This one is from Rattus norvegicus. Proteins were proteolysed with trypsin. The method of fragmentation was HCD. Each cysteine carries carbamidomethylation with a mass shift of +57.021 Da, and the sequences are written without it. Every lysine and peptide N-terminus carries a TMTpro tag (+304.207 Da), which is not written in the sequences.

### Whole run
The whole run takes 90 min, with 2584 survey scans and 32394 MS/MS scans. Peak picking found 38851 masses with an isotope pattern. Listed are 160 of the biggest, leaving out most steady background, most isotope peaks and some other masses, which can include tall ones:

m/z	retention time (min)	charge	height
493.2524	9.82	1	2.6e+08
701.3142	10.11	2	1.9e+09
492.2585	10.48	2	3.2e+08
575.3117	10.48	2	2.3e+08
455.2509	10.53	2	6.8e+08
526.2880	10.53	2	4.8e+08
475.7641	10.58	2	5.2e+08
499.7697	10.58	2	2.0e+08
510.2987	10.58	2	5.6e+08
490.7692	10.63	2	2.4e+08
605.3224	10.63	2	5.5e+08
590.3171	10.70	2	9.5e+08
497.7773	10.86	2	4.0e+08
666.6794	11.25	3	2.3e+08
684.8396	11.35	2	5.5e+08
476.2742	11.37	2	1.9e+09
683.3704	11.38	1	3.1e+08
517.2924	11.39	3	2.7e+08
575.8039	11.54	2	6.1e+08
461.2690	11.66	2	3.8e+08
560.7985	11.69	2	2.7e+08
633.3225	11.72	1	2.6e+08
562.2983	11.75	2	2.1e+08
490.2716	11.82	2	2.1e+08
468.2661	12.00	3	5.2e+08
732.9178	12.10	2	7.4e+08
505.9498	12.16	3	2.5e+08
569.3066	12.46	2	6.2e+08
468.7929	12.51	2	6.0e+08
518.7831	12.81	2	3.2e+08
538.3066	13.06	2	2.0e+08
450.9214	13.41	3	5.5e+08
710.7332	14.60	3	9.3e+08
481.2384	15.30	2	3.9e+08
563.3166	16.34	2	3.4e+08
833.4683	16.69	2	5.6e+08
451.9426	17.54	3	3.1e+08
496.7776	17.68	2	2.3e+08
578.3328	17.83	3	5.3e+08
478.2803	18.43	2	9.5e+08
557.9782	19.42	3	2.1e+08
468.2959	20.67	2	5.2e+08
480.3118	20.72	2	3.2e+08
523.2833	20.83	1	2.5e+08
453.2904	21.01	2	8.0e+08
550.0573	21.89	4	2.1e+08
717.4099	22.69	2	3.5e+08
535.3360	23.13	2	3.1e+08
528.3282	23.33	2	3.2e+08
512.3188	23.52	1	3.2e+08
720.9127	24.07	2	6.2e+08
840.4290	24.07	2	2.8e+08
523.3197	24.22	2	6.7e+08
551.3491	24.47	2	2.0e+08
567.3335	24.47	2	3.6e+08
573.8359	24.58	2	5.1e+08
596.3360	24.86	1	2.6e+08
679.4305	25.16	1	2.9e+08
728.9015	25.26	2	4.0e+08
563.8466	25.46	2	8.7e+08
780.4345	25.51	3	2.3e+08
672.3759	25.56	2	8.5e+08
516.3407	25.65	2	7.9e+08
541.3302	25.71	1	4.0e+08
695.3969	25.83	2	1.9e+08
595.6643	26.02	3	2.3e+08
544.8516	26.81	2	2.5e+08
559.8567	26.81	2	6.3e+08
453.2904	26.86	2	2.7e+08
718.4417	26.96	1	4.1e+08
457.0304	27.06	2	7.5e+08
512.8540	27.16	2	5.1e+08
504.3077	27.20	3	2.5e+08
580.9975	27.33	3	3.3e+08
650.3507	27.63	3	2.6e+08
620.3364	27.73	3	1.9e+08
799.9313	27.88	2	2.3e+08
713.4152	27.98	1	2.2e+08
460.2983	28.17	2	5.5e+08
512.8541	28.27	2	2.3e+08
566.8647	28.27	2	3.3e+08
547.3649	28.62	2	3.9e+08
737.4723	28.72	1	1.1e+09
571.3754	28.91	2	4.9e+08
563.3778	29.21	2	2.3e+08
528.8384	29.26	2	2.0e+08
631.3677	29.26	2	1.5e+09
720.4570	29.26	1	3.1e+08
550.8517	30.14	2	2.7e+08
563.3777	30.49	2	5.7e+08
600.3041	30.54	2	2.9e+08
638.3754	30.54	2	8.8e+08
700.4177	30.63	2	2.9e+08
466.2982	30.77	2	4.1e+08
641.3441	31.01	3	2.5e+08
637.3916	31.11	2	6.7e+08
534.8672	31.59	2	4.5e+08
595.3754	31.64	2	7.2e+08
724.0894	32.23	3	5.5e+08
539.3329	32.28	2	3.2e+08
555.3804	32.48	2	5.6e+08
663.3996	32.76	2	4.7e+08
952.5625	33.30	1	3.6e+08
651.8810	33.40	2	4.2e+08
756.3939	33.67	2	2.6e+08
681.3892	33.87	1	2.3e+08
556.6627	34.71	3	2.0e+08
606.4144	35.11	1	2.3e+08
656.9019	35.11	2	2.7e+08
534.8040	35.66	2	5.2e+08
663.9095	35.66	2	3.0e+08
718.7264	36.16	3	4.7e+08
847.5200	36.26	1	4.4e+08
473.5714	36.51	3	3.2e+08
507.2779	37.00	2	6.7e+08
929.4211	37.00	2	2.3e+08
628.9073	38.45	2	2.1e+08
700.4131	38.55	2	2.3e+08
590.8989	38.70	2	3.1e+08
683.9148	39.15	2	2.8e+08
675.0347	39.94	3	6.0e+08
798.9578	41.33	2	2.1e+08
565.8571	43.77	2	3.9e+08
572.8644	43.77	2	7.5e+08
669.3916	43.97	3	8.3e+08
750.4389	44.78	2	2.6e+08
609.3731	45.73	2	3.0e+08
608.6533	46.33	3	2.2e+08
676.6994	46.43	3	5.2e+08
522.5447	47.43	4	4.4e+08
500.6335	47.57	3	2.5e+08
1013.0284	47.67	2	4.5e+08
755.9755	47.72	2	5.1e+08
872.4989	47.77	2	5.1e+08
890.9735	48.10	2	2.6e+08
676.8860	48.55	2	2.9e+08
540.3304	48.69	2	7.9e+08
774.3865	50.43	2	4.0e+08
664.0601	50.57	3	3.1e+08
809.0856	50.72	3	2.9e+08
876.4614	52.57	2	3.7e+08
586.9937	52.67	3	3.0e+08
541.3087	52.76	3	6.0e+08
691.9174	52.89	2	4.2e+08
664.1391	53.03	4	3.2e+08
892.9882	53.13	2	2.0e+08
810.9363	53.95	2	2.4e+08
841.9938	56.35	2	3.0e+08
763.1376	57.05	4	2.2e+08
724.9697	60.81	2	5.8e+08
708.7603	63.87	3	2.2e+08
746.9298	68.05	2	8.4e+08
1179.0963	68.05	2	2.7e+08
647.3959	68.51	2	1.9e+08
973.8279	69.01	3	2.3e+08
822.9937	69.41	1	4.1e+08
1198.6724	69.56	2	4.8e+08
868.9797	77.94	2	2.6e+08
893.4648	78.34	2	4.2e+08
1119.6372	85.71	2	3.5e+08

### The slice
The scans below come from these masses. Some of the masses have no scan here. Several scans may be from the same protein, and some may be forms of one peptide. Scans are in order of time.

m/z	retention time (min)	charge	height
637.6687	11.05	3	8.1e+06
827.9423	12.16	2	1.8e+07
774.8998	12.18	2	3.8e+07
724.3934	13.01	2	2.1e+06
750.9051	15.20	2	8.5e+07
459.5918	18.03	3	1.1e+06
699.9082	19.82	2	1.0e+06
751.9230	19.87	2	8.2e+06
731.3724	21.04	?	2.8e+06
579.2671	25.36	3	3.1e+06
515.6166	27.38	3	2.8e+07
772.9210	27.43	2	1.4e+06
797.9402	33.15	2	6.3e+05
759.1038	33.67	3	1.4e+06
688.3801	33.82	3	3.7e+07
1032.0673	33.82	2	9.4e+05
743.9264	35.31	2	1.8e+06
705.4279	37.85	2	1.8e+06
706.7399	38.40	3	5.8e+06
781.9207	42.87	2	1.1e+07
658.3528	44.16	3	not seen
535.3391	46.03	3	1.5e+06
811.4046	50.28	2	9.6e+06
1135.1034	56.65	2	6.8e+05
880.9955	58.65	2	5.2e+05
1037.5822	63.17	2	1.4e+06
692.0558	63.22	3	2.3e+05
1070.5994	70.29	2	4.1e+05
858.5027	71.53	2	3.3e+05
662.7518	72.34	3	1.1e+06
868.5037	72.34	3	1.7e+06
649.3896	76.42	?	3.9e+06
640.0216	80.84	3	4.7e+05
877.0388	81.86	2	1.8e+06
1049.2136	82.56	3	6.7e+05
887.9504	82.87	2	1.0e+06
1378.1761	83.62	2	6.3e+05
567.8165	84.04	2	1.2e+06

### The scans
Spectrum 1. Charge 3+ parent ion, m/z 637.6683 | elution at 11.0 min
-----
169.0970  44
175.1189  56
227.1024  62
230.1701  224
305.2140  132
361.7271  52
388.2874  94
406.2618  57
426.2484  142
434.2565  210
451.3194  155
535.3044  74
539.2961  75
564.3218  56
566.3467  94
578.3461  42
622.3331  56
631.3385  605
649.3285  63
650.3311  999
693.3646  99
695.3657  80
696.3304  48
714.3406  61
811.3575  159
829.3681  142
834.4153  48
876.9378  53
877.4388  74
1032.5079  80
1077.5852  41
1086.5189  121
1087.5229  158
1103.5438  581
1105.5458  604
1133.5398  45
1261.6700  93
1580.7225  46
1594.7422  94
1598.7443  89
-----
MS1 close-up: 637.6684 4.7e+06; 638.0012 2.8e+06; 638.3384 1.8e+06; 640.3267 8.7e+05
Best hit: ETDPSPEERDK
Estimated confidence: firm
Peak assignments:
y1 +K 451.3194
y2 +D 566.3467
y3++ +R 361.7271
y4++ +E 426.2484
y6 +PE 1077.5852
y6++ 539.2961
y8 +PS 1261.6700
y8++ 631.3385
b1 +E 434.2565
b2 +T 535.3044
b3 +D 650.3311
b5 +PS 834.4153
a1 406.2618
a3 622.3331
int. PE 227.1024
int. PSPEER 696.3304
intact tag 305.2140

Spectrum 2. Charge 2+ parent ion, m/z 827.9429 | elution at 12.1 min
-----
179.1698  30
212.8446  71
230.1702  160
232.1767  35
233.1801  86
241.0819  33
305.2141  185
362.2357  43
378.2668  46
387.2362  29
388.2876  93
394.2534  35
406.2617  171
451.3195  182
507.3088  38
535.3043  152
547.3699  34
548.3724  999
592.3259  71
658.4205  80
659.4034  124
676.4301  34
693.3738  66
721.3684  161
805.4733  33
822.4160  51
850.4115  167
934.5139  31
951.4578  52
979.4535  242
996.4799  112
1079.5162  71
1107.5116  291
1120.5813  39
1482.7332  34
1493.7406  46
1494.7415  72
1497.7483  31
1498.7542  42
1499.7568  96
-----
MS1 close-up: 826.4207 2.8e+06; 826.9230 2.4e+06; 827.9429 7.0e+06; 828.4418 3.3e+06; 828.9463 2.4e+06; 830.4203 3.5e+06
Best hit: TEGEEEQPK
Estimated confidence: firm
Peak assignments:
y1 +K 451.3195
y2 +P 548.3724
y3 +Q 676.4301
y4 +E 805.4733
y5 +E 934.5139
y7 +GE 1120.5813
b1 +T 406.2617
b2 +E 535.3043
b3 +G 592.3259
b4 +E 721.3684
b5 +E 850.4115
b6 +E 979.4535
b7 +Q 1107.5116
y3-H2O 658.4205
y3-NH3 659.4034
a1 378.2668
a2 507.3088
a4 693.3738
a5 822.4160
a6 951.4578
a7 1079.5162
intact tag 305.2141

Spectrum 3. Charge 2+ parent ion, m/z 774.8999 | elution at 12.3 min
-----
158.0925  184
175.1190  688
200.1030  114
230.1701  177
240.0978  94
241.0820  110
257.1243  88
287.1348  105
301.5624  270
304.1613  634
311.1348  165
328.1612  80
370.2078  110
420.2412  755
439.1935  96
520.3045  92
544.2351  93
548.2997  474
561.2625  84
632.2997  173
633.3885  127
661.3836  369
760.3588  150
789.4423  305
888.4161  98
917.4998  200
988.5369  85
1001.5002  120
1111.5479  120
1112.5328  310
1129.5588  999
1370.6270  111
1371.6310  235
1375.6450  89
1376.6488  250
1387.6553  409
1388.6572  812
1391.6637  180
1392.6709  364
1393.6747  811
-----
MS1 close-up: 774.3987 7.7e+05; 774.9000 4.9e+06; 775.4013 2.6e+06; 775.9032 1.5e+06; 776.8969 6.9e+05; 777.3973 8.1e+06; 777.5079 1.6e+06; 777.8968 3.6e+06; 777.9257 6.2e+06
Best hit: DQLQQAQEER
Estimated confidence: firm
Peak assignments:
y1 +R 175.1190
y2 +E 304.1613
y4 +QE 561.2625
y5 +A 632.2997
y6 +Q 760.3588
y7 +Q 888.4161
y8 +L 1001.5002
y9 +Q 1129.5588
b1 +D 420.2412
b2 +Q 548.2997
b3 +L 661.3836
b4 +Q 789.4423
b5 +Q 917.4998
b6 +A 988.5369
y1-NH3 158.0925
y2-NH3 287.1348
y4-NH3 544.2351
y9-H2O 1111.5479
y9-NH3 1112.5328
a2 520.3045
a3 633.3885
int. QA 200.1030
int. QQ 257.1243
int. QQA 328.1612
int. QLQ 370.2078

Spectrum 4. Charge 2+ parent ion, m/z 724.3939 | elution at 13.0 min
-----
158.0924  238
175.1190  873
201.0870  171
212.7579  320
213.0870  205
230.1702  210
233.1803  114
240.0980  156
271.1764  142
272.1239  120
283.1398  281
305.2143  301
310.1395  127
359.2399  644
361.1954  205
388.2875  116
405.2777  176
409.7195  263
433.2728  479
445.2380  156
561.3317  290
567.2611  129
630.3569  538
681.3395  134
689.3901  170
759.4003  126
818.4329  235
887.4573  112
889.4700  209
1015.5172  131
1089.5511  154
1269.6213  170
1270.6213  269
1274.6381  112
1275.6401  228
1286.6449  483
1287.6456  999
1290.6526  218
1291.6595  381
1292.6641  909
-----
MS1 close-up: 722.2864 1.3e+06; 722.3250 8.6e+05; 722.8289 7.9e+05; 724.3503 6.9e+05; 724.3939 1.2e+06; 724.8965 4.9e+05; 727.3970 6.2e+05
Best hit: QQQEAAEAIR
Estimated confidence: firm
Peak assignments:
y1 +R 175.1190
y3 +AI 359.2399
y6 +AAE 630.3569
y7 +E 759.4003
y8 +Q 887.4573
y9 +Q 1015.5172
b1 +Q 433.2728
b2 +Q 561.3317
b3 +Q 689.3901
b4 +E 818.4329
b5 +A 889.4700
b7 +AE 1089.5511
y1-NH3 158.0924
y2-NH3 271.1764
a1 405.2777
int. EAA 272.1239
intact tag 305.2143

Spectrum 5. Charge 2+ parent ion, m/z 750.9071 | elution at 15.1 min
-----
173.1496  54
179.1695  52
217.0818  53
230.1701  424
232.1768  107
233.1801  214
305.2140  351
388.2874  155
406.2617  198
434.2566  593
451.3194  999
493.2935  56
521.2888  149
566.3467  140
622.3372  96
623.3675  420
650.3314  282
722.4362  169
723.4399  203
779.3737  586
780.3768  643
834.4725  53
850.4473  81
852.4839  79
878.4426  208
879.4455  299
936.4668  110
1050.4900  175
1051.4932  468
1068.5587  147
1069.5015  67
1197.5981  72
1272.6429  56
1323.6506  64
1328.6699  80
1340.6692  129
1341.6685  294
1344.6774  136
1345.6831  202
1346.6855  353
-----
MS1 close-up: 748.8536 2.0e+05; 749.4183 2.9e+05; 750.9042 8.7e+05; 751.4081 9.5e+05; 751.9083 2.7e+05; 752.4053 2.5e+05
Best hit: ESEEVGDK
Estimated confidence: firm
Peak assignments:
y1 +K 451.3194
y2 +D 566.3467
y3 +G 623.3675
y4 +V 722.4362
b1 +E 434.2566
b2 +S 521.2888
b3 +E 650.3314
b4 +E 779.3737
b5 +V 878.4426
b7 +GD 1050.4900
a1 406.2617
a2 493.2935
a3 622.3372
a5 850.4473
int. SE 217.0818
intact tag 305.2140

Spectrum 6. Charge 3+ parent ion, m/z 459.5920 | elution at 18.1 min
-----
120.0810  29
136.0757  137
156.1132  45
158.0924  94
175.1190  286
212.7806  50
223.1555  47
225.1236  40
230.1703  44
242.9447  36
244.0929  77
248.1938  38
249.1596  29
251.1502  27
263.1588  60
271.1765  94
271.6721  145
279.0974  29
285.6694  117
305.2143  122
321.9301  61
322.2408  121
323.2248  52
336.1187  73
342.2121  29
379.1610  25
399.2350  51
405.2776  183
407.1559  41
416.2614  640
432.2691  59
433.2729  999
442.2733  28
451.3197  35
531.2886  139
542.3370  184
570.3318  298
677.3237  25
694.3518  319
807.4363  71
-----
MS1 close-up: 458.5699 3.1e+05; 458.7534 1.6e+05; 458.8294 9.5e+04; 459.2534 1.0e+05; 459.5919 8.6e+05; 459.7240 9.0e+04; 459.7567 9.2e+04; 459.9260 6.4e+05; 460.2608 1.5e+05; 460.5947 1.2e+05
Best hit: QHIYDGALR
Estimated confidence: firm
Peak assignments:
y1 +R 175.1190
y4 +GAL 416.2614
y5 +D 531.2886
y6 +Y 694.3518
y7 +I 807.4363
b1 +Q 433.2729
b2 +H 570.3318
b2++ 285.6694
b3++ +I 342.2121
y1-NH3 158.0924
y2-NH3 271.1765
y4-NH3 399.2350
y6-NH3 677.3237
a1 405.2776
a2 542.3370
int. HI-CO 223.1555
int. DGA 244.0929
int. HI 251.1502
int. YD 279.0974
int. YDG 336.1187
int. YDGA 407.1559
immonium Y 136.0757
intact tag 305.2143

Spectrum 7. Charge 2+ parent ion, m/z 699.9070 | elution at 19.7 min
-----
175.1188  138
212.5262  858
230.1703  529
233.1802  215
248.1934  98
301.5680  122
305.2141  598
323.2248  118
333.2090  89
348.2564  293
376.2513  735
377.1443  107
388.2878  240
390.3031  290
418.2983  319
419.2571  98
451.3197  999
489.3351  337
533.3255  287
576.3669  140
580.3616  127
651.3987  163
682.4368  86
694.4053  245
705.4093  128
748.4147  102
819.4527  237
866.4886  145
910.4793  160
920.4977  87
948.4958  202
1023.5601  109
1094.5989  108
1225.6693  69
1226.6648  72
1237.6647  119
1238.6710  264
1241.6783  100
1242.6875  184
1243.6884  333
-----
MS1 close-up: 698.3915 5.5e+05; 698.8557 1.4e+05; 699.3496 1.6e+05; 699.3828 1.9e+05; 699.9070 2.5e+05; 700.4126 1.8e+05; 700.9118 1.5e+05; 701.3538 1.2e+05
Best hit: ALSENEK
Estimated confidence: good
Peak assignments:
y1 +K 451.3197
y2 +E 580.3616
y3 +N 694.4053
y5 +SE 910.4793
y6 +L 1023.5601
b1 +A 376.2513
b2 +L 489.3351
b3 +S 576.3669
b4 +E 705.4093
b5 +N 819.4527
b6 +E 948.4958
a1 348.2564
a6 920.4977
intact tag 305.2141

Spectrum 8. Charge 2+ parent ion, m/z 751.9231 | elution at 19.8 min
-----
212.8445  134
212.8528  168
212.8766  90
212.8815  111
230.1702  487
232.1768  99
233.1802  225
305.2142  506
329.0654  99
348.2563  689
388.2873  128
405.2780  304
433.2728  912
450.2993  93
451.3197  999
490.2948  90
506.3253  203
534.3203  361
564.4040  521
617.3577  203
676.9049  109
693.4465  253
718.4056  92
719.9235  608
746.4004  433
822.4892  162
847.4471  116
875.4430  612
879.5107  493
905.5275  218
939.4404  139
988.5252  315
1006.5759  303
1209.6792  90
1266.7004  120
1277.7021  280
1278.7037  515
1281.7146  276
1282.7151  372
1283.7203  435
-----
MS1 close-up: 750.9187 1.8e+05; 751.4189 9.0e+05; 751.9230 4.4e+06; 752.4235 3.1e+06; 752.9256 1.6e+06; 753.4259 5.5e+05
Best hit: QTM(+15.99)EELK
Estimated confidence: firm
Peak assignments:
y1 +K 451.3197
y2 +L 564.4040
y3 +E 693.4465
y4 +E 822.4892
b1 +Q 433.2728
b2 +T 534.3203
b5 +M(+15.99)EE 939.4404
y5-CH4SO 905.5275
y6-CH4SO 1006.5759
b3-CH4SO 617.3577
b4-CH4SO 746.4004
b5-CH4SO 875.4430
b6-CH4SO 988.5252
a1 405.2780
a2 506.3253
precursor-CH4SO++ 719.9235
intact tag 305.2142

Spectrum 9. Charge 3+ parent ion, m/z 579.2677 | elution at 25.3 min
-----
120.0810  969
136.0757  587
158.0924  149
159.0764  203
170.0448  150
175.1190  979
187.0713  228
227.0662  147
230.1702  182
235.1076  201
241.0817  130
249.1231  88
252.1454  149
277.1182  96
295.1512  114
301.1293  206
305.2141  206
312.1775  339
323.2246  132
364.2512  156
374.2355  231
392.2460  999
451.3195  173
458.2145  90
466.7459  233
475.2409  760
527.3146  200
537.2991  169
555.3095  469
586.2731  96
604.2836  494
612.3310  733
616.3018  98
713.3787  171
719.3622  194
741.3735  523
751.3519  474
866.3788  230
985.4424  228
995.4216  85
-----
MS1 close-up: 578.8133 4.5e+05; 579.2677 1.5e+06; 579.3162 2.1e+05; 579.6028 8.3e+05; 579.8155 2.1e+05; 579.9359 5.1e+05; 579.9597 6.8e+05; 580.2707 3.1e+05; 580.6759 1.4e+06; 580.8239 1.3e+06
Best hit: SYGEEDFEYHR
Estimated confidence: firm
Peak assignments:
y1 +R 175.1190
y2 +H 312.1775
y3 +Y 475.2409
y4 +E 604.2836
y5 +F 751.3519
y6 +D 866.3788
y7 +E 995.4216
b1 +S 392.2460
b2 +Y 555.3095
b3 +G 612.3310
b4 +E 741.3735
b6 +ED 985.4424
y1-NH3 158.0924
y2-NH3 295.1512
y3-NH3 458.2145
y4-H2O 586.2731
b2-H2O 537.2991
a1 364.2512
a2 527.3146
a4 713.3787
int. GE-CO 159.0764
int. GE 187.0713
int. FE-CO 249.1231
int. FE 277.1182
int. YH 301.1293
immonium F 120.0810
immonium Y 136.0757
intact tag 305.2141

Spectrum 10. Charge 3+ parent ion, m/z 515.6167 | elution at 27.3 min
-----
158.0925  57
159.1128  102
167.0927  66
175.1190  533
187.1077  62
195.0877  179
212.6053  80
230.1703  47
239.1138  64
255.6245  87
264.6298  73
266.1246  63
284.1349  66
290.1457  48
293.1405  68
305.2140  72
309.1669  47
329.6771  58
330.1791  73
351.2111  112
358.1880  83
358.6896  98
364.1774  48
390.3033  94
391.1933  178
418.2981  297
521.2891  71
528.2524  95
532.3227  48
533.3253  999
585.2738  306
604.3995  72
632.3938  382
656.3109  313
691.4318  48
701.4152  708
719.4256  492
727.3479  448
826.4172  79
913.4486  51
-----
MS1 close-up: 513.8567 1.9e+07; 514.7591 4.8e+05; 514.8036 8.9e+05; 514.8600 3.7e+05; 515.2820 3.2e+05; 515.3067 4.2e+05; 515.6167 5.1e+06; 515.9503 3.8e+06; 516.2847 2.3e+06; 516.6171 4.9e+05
Best hit: IDVSVAAGHTDR
Estimated confidence: firm
Peak assignments:
y1 +R 175.1190
y2 +D 290.1457
y3 +T 391.1933
y4 +H 528.2524
y4++ 264.6298
y5 +G 585.2738
y5++ 293.1405
y6 +A 656.3109
y7 +A 727.3479
y7++ 364.1774
y8 +V 826.4172
y9 +S 913.4486
b1 +I 418.2981
b2 +D 533.3253
b3 +V 632.3938
b4 +S 719.4256
y1-NH3 158.0925
y4-H2O++ 255.6245
y5-H2O++ 284.1349
b4-H2O 701.4152
a1 390.3033
a3 604.3995
a4 691.4318
int. VS-CO 159.1128
int. GH-CO 167.0927
int. VS 187.1077
int. GH 195.0877
int. HT 239.1138
int. AGH 266.1246
intact tag 305.2140

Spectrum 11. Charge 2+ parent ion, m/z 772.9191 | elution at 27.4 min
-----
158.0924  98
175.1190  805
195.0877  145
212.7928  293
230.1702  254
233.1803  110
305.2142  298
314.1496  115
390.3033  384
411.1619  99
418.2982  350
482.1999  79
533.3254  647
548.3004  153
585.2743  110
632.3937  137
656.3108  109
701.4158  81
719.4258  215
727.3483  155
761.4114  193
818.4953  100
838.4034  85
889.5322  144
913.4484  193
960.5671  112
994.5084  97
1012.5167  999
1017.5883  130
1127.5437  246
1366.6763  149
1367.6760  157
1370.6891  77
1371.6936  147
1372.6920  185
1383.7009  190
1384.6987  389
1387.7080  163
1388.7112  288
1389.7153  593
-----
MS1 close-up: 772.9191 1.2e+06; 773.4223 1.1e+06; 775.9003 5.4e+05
Same neutral mass as scan 10, in a different charge state and at about the same time. The peaks in common include scan 10's b2, b3, b4, y1, y5, y6, y7 and y9.
Best hit: IDVSVAAGHTDR
Estimated confidence: firm
Peak assignments:
y1 +R 175.1190
y5 585.2743
y6 +A 656.3108
y7 +A 727.3483
y9 +SV 913.4484
y10 +V 1012.5167
y11 +D 1127.5437
b1 +I 418.2982
b2 +D 533.3254
b3 +V 632.3937
b4 +S 719.4258
b5 +V 818.4953
b6 +A 889.5322
b7 +A 960.5671
b8 +G 1017.5883
y1-NH3 158.0924
y10-H2O 994.5084
b4-H2O 701.4158
a1 390.3033
int. GH 195.0877
int. GHTD 411.1619
intact tag 305.2142

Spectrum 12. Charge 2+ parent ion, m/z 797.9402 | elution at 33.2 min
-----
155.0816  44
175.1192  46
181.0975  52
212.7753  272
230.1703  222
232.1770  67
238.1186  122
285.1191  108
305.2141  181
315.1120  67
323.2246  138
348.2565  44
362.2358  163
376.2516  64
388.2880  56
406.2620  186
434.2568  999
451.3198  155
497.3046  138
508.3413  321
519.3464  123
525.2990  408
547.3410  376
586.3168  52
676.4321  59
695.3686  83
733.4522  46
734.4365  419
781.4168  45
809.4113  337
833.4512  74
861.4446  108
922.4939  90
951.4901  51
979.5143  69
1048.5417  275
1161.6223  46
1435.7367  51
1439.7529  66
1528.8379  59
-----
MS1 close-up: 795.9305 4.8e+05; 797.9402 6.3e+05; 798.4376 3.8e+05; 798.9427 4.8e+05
Best hit: ELPGCPEGK
Estimated confidence: firm
Peak assignments:
y1 +K 451.3198
y2 +G 508.3413
y4 +PE 734.4365
y6 +GC 951.4901
y7 +P 1048.5417
y8 +L 1161.6223
b1 +E 434.2568
b2 +L 547.3410
b5 +PGC 861.4446
a1 406.2620
a2 519.3464
a5 833.4512
int. PG 155.0816
int. PGC 315.1120
intact tag 305.2141

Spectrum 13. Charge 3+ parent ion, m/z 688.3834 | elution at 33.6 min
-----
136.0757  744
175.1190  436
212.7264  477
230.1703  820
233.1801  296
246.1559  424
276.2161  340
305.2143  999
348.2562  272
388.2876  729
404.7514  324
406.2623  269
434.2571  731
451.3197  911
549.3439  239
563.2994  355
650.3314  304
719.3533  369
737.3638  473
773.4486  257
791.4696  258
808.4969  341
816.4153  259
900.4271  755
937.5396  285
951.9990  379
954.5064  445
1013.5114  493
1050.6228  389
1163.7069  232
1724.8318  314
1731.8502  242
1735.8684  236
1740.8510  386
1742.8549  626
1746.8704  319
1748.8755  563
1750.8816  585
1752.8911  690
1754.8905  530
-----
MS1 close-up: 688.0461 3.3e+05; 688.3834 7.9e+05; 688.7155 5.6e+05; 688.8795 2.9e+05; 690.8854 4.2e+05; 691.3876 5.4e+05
Best hit: EESSYLLESNRK
Estimated confidence: firm
Peak assignments:
y1 +K 451.3197
y4 +SNR 808.4969
y4++ 404.7514
y5 +E 937.5396
y6 +L 1050.6228
y7 +L 1163.7069
b1 +E 434.2571
b2 +E 563.2994
b3 +S 650.3314
b4 +S 737.3638
b5 +Y 900.4271
b6 +L 1013.5114
y4-NH3 791.4696
b4-H2O 719.3533
a1 406.2623
immonium Y 136.0757
intact tag 305.2143

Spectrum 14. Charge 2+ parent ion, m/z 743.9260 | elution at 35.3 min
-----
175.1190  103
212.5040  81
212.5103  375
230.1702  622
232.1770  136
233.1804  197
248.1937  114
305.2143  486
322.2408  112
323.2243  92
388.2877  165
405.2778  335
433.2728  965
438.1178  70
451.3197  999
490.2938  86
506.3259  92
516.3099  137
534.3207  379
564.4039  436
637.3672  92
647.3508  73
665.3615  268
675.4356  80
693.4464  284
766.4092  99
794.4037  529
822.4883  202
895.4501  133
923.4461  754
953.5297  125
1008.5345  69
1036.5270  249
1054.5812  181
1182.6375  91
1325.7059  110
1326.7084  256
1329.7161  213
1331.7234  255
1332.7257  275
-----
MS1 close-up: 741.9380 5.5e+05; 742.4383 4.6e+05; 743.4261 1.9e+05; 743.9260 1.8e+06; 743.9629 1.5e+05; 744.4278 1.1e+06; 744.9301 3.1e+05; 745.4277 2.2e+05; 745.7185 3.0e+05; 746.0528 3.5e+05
Against scan 8, this peptide measures about 15.99 Da lighter. Shared peaks include scan 8's b1, b2, y1, y2, y3 and y4. Shifted by that mass: that scan's b5 to 923.4461.
Best hit: QTMEELK
Estimated confidence: firm
Peak assignments:
y1 +K 451.3197
y2 +L 564.4039
y3 +E 693.4464
y4 +E 822.4883
y5 +M 953.5297
y6 +T 1054.5812
b1 +Q 433.2728
b2 +T 534.3207
b3 +M 665.3615
b4 +E 794.4037
b5 +E 923.4461
b6 +L 1036.5270
y3-H2O 675.4356
b2-H2O 516.3099
b3-H2O 647.3508
a1 405.2778
a2 506.3259
a3 637.3672
a4 766.4092
a5 895.4501
a6 1008.5345
intact tag 305.2143

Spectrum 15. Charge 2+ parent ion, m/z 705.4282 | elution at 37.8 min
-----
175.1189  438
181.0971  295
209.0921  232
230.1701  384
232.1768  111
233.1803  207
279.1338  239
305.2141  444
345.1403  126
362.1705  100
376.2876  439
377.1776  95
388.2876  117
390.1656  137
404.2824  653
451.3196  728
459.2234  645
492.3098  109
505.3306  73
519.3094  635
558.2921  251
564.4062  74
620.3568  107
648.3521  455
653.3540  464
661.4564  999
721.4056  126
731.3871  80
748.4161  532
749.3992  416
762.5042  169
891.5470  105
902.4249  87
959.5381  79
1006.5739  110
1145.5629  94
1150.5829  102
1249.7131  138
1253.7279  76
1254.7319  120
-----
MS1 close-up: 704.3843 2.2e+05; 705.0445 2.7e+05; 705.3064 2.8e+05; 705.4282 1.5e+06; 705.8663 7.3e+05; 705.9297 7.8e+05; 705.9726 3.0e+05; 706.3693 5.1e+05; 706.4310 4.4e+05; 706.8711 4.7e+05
Best hit: VDETPLK
Estimated confidence: firm
Peak assignments:
y1 +K 451.3196
y2 +L 564.4062
y3 +P 661.4564
y4 +T 762.5042
y5 +E 891.5470
y6 +D 1006.5739
b1 +V 404.2824
b2 +D 519.3094
b3 +E 648.3521
b4 +T 749.3992
b6 +PL 959.5381
b4-H2O 731.3871
a1 376.2876
a3 620.3568
a4 721.4056
intact tag 305.2141

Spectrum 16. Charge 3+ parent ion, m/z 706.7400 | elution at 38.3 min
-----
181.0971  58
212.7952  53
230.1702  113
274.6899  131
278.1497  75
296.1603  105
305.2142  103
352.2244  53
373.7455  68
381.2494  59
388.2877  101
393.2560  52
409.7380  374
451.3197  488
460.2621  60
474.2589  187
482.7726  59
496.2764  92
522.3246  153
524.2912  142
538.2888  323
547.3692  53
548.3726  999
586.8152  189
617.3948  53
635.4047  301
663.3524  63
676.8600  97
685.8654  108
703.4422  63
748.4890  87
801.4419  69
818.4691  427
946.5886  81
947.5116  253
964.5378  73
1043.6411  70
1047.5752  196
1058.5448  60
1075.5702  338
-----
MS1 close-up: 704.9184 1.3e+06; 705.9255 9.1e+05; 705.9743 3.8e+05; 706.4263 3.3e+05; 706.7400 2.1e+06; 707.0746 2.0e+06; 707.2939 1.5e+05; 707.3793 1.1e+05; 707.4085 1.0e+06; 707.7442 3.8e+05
Best hit: RLEDEQPPTLSPK
Estimated confidence: firm
Peak assignments:
y1 +K 451.3197
y2 +P 548.3726
y2++ 274.6899
y3 +S 635.4047
y4 +L 748.4890
y6 +PT 946.5886
y7 +P 1043.6411
y7++ 522.3246
b3 +RLE 703.4422
b3++ 352.2244
b4 +D 818.4691
b4++ 409.7380
b5 +E 947.5116
b5++ 474.2589
b6 +Q 1075.5702
b6++ 538.2888
b7++ +P 586.8152
b9++ +PT 685.8654
y3-H2O 617.3948
b4-NH3 801.4419
b6-NH3 1058.5448
b9-H2O++ 676.8600
a6 1047.5752
int. PPT-H2O 278.1497
int. PPT 296.1603
int. PPTLS 496.2764
intact tag 305.2142

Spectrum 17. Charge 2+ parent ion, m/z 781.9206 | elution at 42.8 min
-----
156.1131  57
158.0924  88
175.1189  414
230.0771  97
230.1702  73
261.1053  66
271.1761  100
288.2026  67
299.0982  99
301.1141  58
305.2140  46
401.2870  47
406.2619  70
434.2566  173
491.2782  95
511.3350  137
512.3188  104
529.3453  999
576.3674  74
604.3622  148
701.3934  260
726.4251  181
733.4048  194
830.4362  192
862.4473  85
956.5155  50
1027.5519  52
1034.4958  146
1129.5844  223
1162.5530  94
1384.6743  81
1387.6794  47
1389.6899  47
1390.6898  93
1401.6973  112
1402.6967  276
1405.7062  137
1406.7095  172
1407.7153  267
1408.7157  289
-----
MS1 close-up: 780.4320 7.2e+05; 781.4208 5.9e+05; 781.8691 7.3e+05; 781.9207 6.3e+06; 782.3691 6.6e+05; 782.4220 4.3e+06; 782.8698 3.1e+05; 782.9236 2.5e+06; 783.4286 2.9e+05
Best hit: EGLEEGDQILR
Estimated confidence: firm
Peak assignments:
y1 +R 175.1189
y2 +L 288.2026
y3 +I 401.2870
y4 +Q 529.3453
y6 +GD 701.3934
y7 +E 830.4362
y10 +GLE 1129.5844
b1 +E 434.2566
b2 +G 491.2782
b3 +L 604.3622
b4 +E 733.4048
b5 +E 862.4473
b7 +GD 1034.4958
b8 +Q 1162.5530
y1-NH3 158.0924
y2-NH3 271.1761
y4-H2O 511.3350
y4-NH3 512.3188
a1 406.2619
a3 576.3674
int. GDQ 301.1141
intact tag 305.2140

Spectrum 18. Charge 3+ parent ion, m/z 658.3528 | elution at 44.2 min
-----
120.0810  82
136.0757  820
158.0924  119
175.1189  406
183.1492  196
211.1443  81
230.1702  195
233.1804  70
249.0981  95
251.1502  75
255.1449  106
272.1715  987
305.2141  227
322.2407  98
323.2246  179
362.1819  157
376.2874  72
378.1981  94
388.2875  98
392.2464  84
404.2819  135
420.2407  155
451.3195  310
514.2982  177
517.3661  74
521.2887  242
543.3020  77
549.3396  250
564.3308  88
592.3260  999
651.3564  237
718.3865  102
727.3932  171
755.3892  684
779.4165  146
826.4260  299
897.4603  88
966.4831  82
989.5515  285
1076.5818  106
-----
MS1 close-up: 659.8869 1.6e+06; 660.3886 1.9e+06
Best hit: DTAYAASPLQHLEPR
Estimated confidence: firm
Peak assignments:
y1 +R 175.1189
y2 +P 272.1715
y4 +LE 514.2982
y5 +H 651.3564
y6 +Q 779.4165
y8 +PL 989.5515
y9 +S 1076.5818
b1 +D 420.2407
b2 +T 521.2887
b3 +A 592.3260
b4 +Y 755.3892
b5 +A 826.4260
b6 +A 897.4603
y1-NH3 158.0924
y2-NH3 255.1449
b7-H2O 966.4831
a1 392.2464
a3 564.3308
a4 727.3932
int. PL-CO 183.1492
int. PL 211.1443
int. HL 251.1502
int. PLQHLE 718.3865
immonium Y 136.0757
intact tag 305.2141

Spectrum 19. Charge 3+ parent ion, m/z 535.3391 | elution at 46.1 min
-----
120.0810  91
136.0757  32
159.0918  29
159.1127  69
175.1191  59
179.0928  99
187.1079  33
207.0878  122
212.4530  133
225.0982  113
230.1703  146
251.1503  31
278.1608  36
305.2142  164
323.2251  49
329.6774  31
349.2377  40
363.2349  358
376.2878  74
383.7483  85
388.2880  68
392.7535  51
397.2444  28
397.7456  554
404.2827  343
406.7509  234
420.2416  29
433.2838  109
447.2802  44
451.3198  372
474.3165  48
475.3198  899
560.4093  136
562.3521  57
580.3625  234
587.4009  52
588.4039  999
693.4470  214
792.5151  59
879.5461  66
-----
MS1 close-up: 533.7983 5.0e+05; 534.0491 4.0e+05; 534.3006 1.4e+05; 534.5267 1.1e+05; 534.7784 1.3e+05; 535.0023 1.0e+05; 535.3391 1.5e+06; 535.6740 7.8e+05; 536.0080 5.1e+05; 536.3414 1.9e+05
Best hit: VAIHSVLEK
Estimated confidence: firm
Peak assignments:
y1 +K 451.3198
y2 +E 580.3625
y3 +L 693.4470
y4 +V 792.5151
y5 +S 879.5461
b1 +V 404.2827
b2 +A 475.3198
b3 +I 588.4039
b4++ +H 363.2349
b5++ +S 406.7509
y2-H2O 562.3521
b5-H2O++ 397.7456
b6-H2O++ 447.2802
a1 376.2878
a3 560.4093
int. SV-CO 159.1127
int. SV 187.1079
int. HS-H2O 207.0878
int. HS 225.0982
int. IH 251.1503
intact tag 305.2142

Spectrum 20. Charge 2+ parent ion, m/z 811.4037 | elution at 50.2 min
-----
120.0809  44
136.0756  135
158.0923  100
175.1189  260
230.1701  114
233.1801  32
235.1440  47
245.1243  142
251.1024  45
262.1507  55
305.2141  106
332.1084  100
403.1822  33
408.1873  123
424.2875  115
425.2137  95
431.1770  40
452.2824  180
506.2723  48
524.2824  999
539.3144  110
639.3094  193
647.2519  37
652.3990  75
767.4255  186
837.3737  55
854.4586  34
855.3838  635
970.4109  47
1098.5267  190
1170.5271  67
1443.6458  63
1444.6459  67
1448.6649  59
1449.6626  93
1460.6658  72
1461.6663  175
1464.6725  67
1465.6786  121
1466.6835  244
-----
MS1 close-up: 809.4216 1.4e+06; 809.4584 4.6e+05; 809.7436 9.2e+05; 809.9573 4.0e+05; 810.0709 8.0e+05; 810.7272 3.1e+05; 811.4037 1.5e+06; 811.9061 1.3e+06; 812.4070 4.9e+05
Best hit: FSLDSEDVYSR
Estimated confidence: firm
Peak assignments:
y1 +R 175.1189
y2 +S 262.1507
y3 +Y 425.2137
y4 +V 524.2824
y5 +D 639.3094
y7 +SE 855.3838
y8 +D 970.4109
y10 +SL 1170.5271
b1 +F 452.2824
b2 +S 539.3144
b3 +L 652.3990
b4 +D 767.4255
b5 +S 854.4586
b7 +ED 1098.5267
y1-NH3 158.0923
y2-NH3 245.1243
y3-NH3 408.1873
y4-H2O 506.2723
y7-H2O 837.3737
a1 424.2875
int. YS 251.1024
int. DSE 332.1084
int. SLDS 403.1822
int. SEDV 431.1770
immonium F 120.0809
immonium Y 136.0756
intact tag 305.2141

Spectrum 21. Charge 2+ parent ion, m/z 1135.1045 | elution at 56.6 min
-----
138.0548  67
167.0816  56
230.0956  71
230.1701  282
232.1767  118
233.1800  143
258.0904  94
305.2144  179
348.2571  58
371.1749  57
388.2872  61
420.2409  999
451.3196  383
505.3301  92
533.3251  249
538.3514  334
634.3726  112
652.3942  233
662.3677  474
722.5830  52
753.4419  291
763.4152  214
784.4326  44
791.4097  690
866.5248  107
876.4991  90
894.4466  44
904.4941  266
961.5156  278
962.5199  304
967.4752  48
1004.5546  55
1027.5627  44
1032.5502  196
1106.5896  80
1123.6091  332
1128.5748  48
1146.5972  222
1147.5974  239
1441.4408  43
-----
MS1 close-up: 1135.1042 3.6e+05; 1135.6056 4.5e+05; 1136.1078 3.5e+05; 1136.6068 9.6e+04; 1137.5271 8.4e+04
Best hit: DLEELGANPCLTNSK
Estimated confidence: firm
Peak assignments:
y1 +K 451.3196
y2 +S 538.3514
y3 +N 652.3942
y4 +T 753.4419
y5 +L 866.5248
y7 +PC 1123.6091
b1 +D 420.2409
b2 +L 533.3251
b3 +E 662.3677
b4 +E 791.4097
b5 +L 904.4941
b6 +G 961.5156
b7 +A 1032.5502
b8 +N 1146.5972
y7-NH3 1106.5896
b8-H2O 1128.5748
a2 505.3301
a3 634.3726
a4 763.4152
a5 876.4991
a7 1004.5546
int. PC-CO 230.0956
int. PC 258.0904
int. PCL 371.1749
intact tag 305.2144
b6 isotope 962.5199
b8 isotope 1147.5974

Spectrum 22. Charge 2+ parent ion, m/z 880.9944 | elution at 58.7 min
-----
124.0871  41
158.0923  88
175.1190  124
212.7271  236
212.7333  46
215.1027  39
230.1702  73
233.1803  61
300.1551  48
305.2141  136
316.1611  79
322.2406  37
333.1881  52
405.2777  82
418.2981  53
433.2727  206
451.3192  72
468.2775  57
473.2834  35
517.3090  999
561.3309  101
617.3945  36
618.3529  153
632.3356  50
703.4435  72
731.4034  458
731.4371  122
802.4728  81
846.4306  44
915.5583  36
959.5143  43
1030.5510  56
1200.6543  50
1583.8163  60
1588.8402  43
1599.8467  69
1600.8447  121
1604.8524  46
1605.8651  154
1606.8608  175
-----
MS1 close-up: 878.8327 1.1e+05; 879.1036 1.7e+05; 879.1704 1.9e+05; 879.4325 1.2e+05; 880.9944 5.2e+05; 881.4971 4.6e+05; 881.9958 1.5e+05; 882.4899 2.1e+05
Best hit: QQGIALDVDALGTR
Estimated confidence: firm
Peak assignments:
y1 +R 175.1190
y3 +GT 333.1881
y5 +AL 517.3090
y6 +D 632.3356
y7 +V 731.4034
y8 +D 846.4306
y9 +L 959.5143
y10 +A 1030.5510
y12 +GI 1200.6543
b1 +Q 433.2727
b2 +Q 561.3309
b3 +G 618.3529
b4 +I 731.4371
b5 +A 802.4728
b6 +L 915.5583
y1-NH3 158.0923
y3-NH3 316.1611
a1 405.2777
a4 703.4435
int. DV 215.1027
int. ALD 300.1551
intact tag 305.2141

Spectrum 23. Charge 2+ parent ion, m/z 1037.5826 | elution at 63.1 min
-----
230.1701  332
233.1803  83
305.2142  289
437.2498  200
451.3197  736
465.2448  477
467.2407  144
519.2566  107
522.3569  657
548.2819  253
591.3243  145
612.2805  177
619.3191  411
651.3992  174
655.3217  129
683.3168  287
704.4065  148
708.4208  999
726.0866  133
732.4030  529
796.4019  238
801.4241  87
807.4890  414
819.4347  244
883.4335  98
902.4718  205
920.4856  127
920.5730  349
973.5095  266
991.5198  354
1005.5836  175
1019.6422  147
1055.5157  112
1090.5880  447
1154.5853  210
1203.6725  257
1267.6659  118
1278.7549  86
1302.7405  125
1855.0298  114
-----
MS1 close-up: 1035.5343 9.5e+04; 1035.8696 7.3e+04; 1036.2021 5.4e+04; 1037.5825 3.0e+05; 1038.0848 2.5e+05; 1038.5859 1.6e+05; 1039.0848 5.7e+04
Best hit: CM(+15.99)ALSTAVLVGEAK
Estimated confidence: firm
Peak assignments:
y1 +K 451.3197
y2 +A 522.3569
y3 +E 651.3992
y4 +G 708.4208
y5 +V 807.4890
y6 +L 920.5730
y7 +V 1019.6422
y10 +STA 1278.7549
b1 +C 465.2448
b2 +M(+15.99) 612.2805
b3 +A 683.3168
b4 +L 796.4019
b5 +S 883.4335
b7 +TA 1055.5157
b8 +V 1154.5853
b9 +L 1267.6659
b2-CH4SO 548.2819
b3-CH4SO 619.3191
b4-CH4SO 732.4030
b5-CH4SO 819.4347
b6-CH4SO 920.4856
b7-CH4SO 991.5198
b8-CH4SO 1090.5880
b9-CH4SO 1203.6725
b10-CH4SO 1302.7405
a1 437.2498
a3 655.3217
precursor-CH4SO++ 1005.5836
intact tag 305.2142

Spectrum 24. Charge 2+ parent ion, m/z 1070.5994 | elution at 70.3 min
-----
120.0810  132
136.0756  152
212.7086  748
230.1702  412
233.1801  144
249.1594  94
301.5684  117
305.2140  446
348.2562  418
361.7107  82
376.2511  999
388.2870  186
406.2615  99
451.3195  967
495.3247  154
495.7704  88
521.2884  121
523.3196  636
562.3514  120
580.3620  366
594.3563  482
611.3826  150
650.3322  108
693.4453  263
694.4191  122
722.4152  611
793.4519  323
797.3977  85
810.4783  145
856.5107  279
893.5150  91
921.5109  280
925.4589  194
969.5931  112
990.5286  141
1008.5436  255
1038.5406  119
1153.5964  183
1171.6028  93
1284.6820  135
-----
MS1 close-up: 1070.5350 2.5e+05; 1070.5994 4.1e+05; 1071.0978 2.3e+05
Best hit: AFAQAQSYIYIEK
Estimated confidence: firm
Peak assignments:
y1 +K 451.3195
y2 +E 580.3620
y3 +I 693.4453
y4 +Y 856.5107
y5 +I 969.5931
b1 +A 376.2511
b2 +F 523.3196
b3 +A 594.3563
b4 +Q 722.4152
b5 +A 793.4519
b6 +Q 921.5109
b7 +S 1008.5436
b8 +Y 1171.6028
b9 +I 1284.6820
y2-H2O 562.3514
b7-H2O 990.5286
b8-H2O 1153.5964
a1 348.2562
a2 495.3247
a4 694.4191
a6 893.5150
immonium F 120.0810
immonium Y 136.0756
intact tag 305.2140

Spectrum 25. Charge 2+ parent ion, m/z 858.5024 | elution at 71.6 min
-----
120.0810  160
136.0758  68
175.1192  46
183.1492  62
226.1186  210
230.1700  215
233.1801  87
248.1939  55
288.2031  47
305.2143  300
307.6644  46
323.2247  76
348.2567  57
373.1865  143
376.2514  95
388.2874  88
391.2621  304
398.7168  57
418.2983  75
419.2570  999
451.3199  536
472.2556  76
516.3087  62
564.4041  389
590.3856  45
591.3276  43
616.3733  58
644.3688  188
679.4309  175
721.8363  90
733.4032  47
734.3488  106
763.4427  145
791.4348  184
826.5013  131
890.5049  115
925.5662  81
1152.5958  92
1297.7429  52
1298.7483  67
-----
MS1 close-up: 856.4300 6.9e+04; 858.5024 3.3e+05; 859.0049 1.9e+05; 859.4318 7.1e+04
Best hit: NPQFVFDIK
Estimated confidence: firm
Peak assignments:
y1 +K 451.3199
y2 +I 564.4041
y3 +D 679.4309
y4 +F 826.5013
y5 +V 925.5662
y8 +PQF 1297.7429
b1 +N 419.2570
b2 +P 516.3087
b3 +Q 644.3688
b4 +F 791.4348
b5 +V 890.5049
b7 +FD 1152.5958
a1 391.2621
a3 616.3733
a4 763.4427
int. PQ 226.1186
int. PQF 373.1865
int. PQFV 472.2556
int. PQFVFD 734.3488
immonium F 120.0810
intact tag 305.2143
y8 isotope 1298.7483

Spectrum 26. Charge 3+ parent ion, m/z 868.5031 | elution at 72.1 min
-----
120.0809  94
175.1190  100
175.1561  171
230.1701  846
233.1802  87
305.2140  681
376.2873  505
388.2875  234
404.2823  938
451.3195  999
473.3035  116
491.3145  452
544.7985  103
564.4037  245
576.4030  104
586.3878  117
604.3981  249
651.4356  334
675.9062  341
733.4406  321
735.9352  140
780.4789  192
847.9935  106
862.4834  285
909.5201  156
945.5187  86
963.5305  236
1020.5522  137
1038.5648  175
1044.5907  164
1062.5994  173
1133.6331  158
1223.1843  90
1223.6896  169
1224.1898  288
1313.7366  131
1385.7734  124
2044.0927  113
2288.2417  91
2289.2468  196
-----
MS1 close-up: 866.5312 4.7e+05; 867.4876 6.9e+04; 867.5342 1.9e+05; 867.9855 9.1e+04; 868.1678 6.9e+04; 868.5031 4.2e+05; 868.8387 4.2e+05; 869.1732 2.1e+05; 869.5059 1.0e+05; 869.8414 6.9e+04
Best hit: VSIEETVAKEEESLK
Estimated confidence: firm
Peak assignments:
y1 +K 451.3195
y2 +L 564.4037
y3 +S 651.4356
y4 +E 780.4789
y5 +E 909.5201
y6 +E 1038.5648
y7++ +K 735.9352
b1 +V 404.2823
b2 +S 491.3145
b3 +I 604.3981
b4 +E 733.4406
b5 +E 862.4834
b6 +T 963.5305
b7 +V 1062.5994
b8 +A 1133.6331
b10++ +KE 847.9935
b13++ +EES 1020.5522
b2-H2O 473.3035
b3-H2O 586.3878
b6-H2O 945.5187
b7-H2O 1044.5907
a1 376.2873
a3 576.4030
intact tag 305.2140

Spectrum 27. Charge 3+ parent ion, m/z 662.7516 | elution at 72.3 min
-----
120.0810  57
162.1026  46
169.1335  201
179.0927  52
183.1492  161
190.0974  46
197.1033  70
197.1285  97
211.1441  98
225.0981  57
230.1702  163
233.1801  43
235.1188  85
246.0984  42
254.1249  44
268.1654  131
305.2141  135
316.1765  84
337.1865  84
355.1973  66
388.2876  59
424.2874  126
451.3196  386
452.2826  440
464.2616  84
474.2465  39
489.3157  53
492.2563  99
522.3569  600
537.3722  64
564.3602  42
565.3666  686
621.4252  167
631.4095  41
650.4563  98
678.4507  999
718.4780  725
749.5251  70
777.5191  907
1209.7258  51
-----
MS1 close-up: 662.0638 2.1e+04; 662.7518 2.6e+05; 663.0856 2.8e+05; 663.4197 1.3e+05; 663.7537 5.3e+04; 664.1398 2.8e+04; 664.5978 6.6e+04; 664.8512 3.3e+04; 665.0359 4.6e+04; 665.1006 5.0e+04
Best hit: FLIVPLGSHPVAK
Estimated confidence: firm
Peak assignments:
y1 +K 451.3196
y2 +A 522.3569
y3 +V 621.4252
y4 +P 718.4780
y9 1209.7258
b1 +F 452.2826
b2 +L 565.3666
b3 +I 678.4507
b4 +V 777.5191
a1 424.2874
a2 537.3722
a3 650.4563
a4 749.5251
int. VP-CO 169.1335
int. PL-CO 183.1492
int. SH-CO 197.1033
int. VP 197.1285
int. PL 211.1441
int. SH 225.0981
int. HP 235.1188
int. PLG 268.1654
int. PLGS 355.1973
int. PLGSH 492.2563
immonium F 120.0810
intact tag 305.2141

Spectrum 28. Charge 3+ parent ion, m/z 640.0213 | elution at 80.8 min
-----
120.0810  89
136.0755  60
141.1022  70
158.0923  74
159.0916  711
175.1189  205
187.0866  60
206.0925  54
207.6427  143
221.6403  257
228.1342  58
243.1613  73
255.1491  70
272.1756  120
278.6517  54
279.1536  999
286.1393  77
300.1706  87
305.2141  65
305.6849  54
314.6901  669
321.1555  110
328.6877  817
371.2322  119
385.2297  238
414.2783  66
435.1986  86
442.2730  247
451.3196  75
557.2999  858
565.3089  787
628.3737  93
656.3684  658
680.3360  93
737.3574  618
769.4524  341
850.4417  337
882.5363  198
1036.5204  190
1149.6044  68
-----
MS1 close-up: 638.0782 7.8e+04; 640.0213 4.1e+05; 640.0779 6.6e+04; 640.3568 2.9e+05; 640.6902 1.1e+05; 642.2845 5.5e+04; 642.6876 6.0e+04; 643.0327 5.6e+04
Best hit: HDVILWLGDLNYR
Estimated confidence: firm
Peak assignments:
y1 +R 175.1189
y4 +LNY 565.3089
y5 +D 680.3360
y6 +G 737.3574
y7 +L 850.4417
y8 +W 1036.5204
y9 +L 1149.6044
b1 +H 442.2730
b1++ 221.6403
b2 +D 557.2999
b2++ 279.1536
b3 +V 656.3684
b3++ 328.6877
b4 +I 769.4524
b4++ 385.2297
b5 +L 882.5363
y1-NH3 158.0923
y2-NH3 321.1555
y3-NH3 435.1986
a1 414.2783
a3 628.3737
int. LN 228.1342
int. LW-CO 272.1756
int. LGD 286.1393
int. LW 300.1706
immonium Y 136.0755
immonium W 159.0916
intact tag 305.2141

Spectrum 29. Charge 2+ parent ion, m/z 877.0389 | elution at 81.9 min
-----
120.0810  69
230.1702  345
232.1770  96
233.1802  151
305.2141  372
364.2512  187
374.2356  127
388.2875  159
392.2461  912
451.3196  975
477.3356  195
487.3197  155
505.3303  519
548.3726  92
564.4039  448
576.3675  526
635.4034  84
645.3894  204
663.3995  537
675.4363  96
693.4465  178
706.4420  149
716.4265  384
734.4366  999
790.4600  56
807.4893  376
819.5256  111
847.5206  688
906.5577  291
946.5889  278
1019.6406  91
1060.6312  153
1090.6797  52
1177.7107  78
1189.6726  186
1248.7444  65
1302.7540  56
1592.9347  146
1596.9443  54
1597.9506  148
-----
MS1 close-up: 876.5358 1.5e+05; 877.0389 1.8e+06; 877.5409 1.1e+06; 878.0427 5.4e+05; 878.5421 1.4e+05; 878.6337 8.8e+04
Best hit: SIASAIVNELK
Estimated confidence: firm
Peak assignments:
y1 +K 451.3196
y2 +L 564.4039
y3 +E 693.4465
y4 +N 807.4893
y5 +V 906.5577
y6 +I 1019.6406
y7 +A 1090.6797
y8 +S 1177.7107
y9 +A 1248.7444
b1 +S 392.2461
b2 +I 505.3303
b3 +A 576.3675
b4 +S 663.3995
b5 +A 734.4366
b6 +I 847.5206
b7 +V 946.5889
b8 +N 1060.6312
b9 +E 1189.6726
b10 +L 1302.7540
y3-H2O 675.4363
y4-NH3 790.4600
b2-H2O 487.3197
b4-H2O 645.3894
b5-H2O 716.4265
a1 364.2512
a2 477.3356
a3 548.3726
a4 635.4034
a5 706.4420
a6 819.5256
intact tag 305.2141

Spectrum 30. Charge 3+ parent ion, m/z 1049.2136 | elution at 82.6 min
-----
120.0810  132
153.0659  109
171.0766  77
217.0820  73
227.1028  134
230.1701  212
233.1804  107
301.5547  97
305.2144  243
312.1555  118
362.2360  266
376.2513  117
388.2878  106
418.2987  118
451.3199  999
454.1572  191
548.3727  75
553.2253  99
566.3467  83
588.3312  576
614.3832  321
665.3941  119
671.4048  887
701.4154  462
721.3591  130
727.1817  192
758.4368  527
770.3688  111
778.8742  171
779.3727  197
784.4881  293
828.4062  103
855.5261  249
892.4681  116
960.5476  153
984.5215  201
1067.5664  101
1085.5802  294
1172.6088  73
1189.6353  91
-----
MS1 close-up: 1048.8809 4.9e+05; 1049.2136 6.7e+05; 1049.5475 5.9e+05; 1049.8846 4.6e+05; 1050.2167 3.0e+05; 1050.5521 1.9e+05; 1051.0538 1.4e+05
Best hit: GPELGPETSM(+15.99)EGDVLDTLEALGYK
Estimated confidence: good
Peak assignments:
y1 +K 451.3199
y2 +Y 614.3832
y3 +G 671.4048
y4 +L 784.4881
y5 +A 855.5261
b1 +G 362.2360
b3 +PE 588.3312
b4 +L 701.4154
b5 +G 758.4368
b8 +PET 1085.5802
b9 +S 1172.6088
b8-H2O 1067.5664
int. DT 217.0820
int. PE 227.1028
intact tag 305.2144

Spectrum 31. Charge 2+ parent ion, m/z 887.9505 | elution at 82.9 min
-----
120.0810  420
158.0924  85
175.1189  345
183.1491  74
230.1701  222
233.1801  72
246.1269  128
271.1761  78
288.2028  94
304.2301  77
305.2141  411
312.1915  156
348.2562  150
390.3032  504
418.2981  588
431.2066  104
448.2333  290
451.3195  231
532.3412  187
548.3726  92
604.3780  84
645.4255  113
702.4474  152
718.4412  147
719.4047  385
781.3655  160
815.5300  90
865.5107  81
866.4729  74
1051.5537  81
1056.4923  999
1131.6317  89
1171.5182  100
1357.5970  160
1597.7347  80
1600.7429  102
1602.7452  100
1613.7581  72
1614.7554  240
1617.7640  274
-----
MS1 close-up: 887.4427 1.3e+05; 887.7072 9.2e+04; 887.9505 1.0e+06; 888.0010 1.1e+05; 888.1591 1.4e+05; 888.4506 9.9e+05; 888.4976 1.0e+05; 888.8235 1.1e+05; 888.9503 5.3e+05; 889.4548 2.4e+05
Best hit: LWDFQGFECIR
Estimated confidence: firm
Peak assignments:
y1 +R 175.1189
y2 +I 288.2028
y3 +C 448.2333
y6 +GFE 781.3655
y8 +FQ 1056.4923
y9 +D 1171.5182
y10 +W 1357.5970
b1 +L 418.2981
b2 +W 604.3780
b3 +D 719.4047
b4 +F 866.4729
b6 +QG 1051.5537
y1-NH3 158.0924
y2-NH3 271.1761
y3-NH3 431.2066
a1 390.3032
immonium F 120.0810
intact tag 305.2141

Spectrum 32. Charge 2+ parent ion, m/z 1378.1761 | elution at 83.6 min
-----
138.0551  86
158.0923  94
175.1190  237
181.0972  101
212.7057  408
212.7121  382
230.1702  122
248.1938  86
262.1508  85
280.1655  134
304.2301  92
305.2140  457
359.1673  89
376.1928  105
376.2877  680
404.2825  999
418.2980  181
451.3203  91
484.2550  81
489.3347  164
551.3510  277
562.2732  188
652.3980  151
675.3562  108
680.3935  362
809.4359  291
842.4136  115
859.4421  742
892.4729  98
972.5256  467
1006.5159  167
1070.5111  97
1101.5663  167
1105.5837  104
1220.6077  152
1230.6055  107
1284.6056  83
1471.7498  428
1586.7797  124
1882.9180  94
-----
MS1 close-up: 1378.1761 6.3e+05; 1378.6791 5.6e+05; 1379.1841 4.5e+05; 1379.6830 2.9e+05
Best hit: VFEEM(+15.99)NVDLQEELPSLWNSR
Estimated confidence: firm
Peak assignments:
y1 +R 175.1190
y2 +S 262.1508
y3 +N 376.1928
y4 +W 562.2732
y5 +L 675.3562
y7 +PS 859.4421
y8 +L 972.5256
y9 +E 1101.5663
y10 +E 1230.6055
y12 +LQ 1471.7498
y13 +D 1586.7797
b1 +V 404.2825
b2 +F 551.3510
b3 +E 680.3935
b4 +E 809.4359
b6 +M(+15.99)N 1070.5111
b8 +VD 1284.6056
y1-NH3 158.0923
y3-NH3 359.1673
y7-NH3 842.4136
y16-CH4SO 1882.9180
b5-CH4SO 892.4729
b6-CH4SO 1006.5159
b7-CH4SO 1105.5837
b8-CH4SO 1220.6077
a1 376.2877
a3 652.3980
int. PSLW 484.2550
intact tag 305.2140

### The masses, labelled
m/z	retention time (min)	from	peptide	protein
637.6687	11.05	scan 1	ETDPSPEERDK	Epb41l1
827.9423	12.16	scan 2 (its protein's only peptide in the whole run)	TEGEEEQPK	Rp2 (rests on one peptide)
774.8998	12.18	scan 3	DQLQQAQEER	Gripap1
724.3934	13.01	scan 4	QQQEAAEAIR	Dst
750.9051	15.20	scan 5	ESEEVGDK	Map2
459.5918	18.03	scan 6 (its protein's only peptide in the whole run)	QHIYDGALR	Mogs (rests on one peptide)
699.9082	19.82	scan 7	ALSENEK	Bod1l1
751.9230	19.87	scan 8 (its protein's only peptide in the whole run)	QTM(+15.99)EELK	Hgs (rests on one peptide)
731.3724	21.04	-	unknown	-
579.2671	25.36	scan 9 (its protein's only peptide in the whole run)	SYGEEDFEYHR	Slc4a2 (rests on one peptide)
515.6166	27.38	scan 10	IDVSVAAGHTDR	Gripap1
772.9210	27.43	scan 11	IDVSVAAGHTDR	Gripap1
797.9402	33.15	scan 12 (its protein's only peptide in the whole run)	ELPGCPEGK	Smoc1 (rests on one peptide)
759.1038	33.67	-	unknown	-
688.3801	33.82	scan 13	EESSYLLESNRK	Rufy3
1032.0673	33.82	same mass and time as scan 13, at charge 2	EESSYLLESNRK	Rufy3
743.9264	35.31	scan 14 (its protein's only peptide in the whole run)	QTMEELK	Hgs (rests on one peptide)
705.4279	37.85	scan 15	VDETPLK	Bod1l1
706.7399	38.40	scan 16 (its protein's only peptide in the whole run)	RLEDEQPPTLSPK	Kcnma1 (rests on one peptide)
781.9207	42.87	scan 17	EGLEEGDQILR	Tjp1
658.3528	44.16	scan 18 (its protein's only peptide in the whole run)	DTAYAASPLQHLEPR	Fbxl17l1 (rests on one peptide)
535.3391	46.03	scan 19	VAIHSVLEK	Plxnc1
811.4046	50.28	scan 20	FSLDSEDVYSR	Shank2
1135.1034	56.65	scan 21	DLEELGANPCLTNSK	Birc6
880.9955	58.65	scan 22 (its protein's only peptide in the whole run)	QQGIALDVDALGTR	Abca9 (rests on one peptide)
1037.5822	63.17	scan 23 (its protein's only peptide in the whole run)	CM(+15.99)ALSTAVLVGEAK	Aldh6a1 (rests on one peptide)
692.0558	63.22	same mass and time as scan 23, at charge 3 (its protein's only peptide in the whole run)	CM(+15.99)ALSTAVLVGEAK	Aldh6a1 (rests on one peptide)
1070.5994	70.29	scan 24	AFAQAQSYIYIEK	A1m
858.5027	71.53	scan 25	NPQFVFDIK	Plxnc1
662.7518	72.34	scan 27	FLIVPLGSHPVAK	Pacs1
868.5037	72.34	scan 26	VSIEETVAKEEESLK	Map2
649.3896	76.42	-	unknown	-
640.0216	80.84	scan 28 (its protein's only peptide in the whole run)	HDVILWLGDLNYR	Inpp5b (rests on one peptide)
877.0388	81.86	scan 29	SIASAIVNELK	Birc6
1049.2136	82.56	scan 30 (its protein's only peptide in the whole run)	GPELGPETSM(+15.99)EGDVLDTLEALGYK	Fam98b (rests on one peptide)
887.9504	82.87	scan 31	LWDFQGFECIR	Pafah1b1
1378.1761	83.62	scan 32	VFEEM(+15.99)NVDLQEELPSLWNSR	Bin1
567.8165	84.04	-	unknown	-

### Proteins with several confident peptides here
- Scans 3, 10 and 11: 2 peptides of GRIP1-associated protein 1 (Gripap1, Q9JHZ4). These scans cover residues 566-575 and 755-766 of its 837 residues.
- Scans 5 and 26: 2 peptides of Microtubule-associated protein 2 (Map2, P15146). These scans cover residues 448-462 and 982-989 of its 1861 residues.
- Scans 7 and 15: 2 peptides of Biorientation of chromosomes in cell division 1-like 1 (Bod1l1, M0RC54). These scans cover residues 1240-1246 and 3029-3035 of its 3039 residues.
- Scans 19 and 25: 2 peptides of Plexin C1 (Plxnc1, A0A8I5ZKT8). These scans cover residues 1550-1558 and 1616-1624 of its 1759 residues.
- Scans 21 and 29: 2 peptides of Dual E2 ubiquitin-conjugating enzyme/E3 ubiquitin-protein ligase BIRC6 (Birc6, A0A0G2JZ53). These scans cover residues 290-300 and 594-608 of its 4949 residues.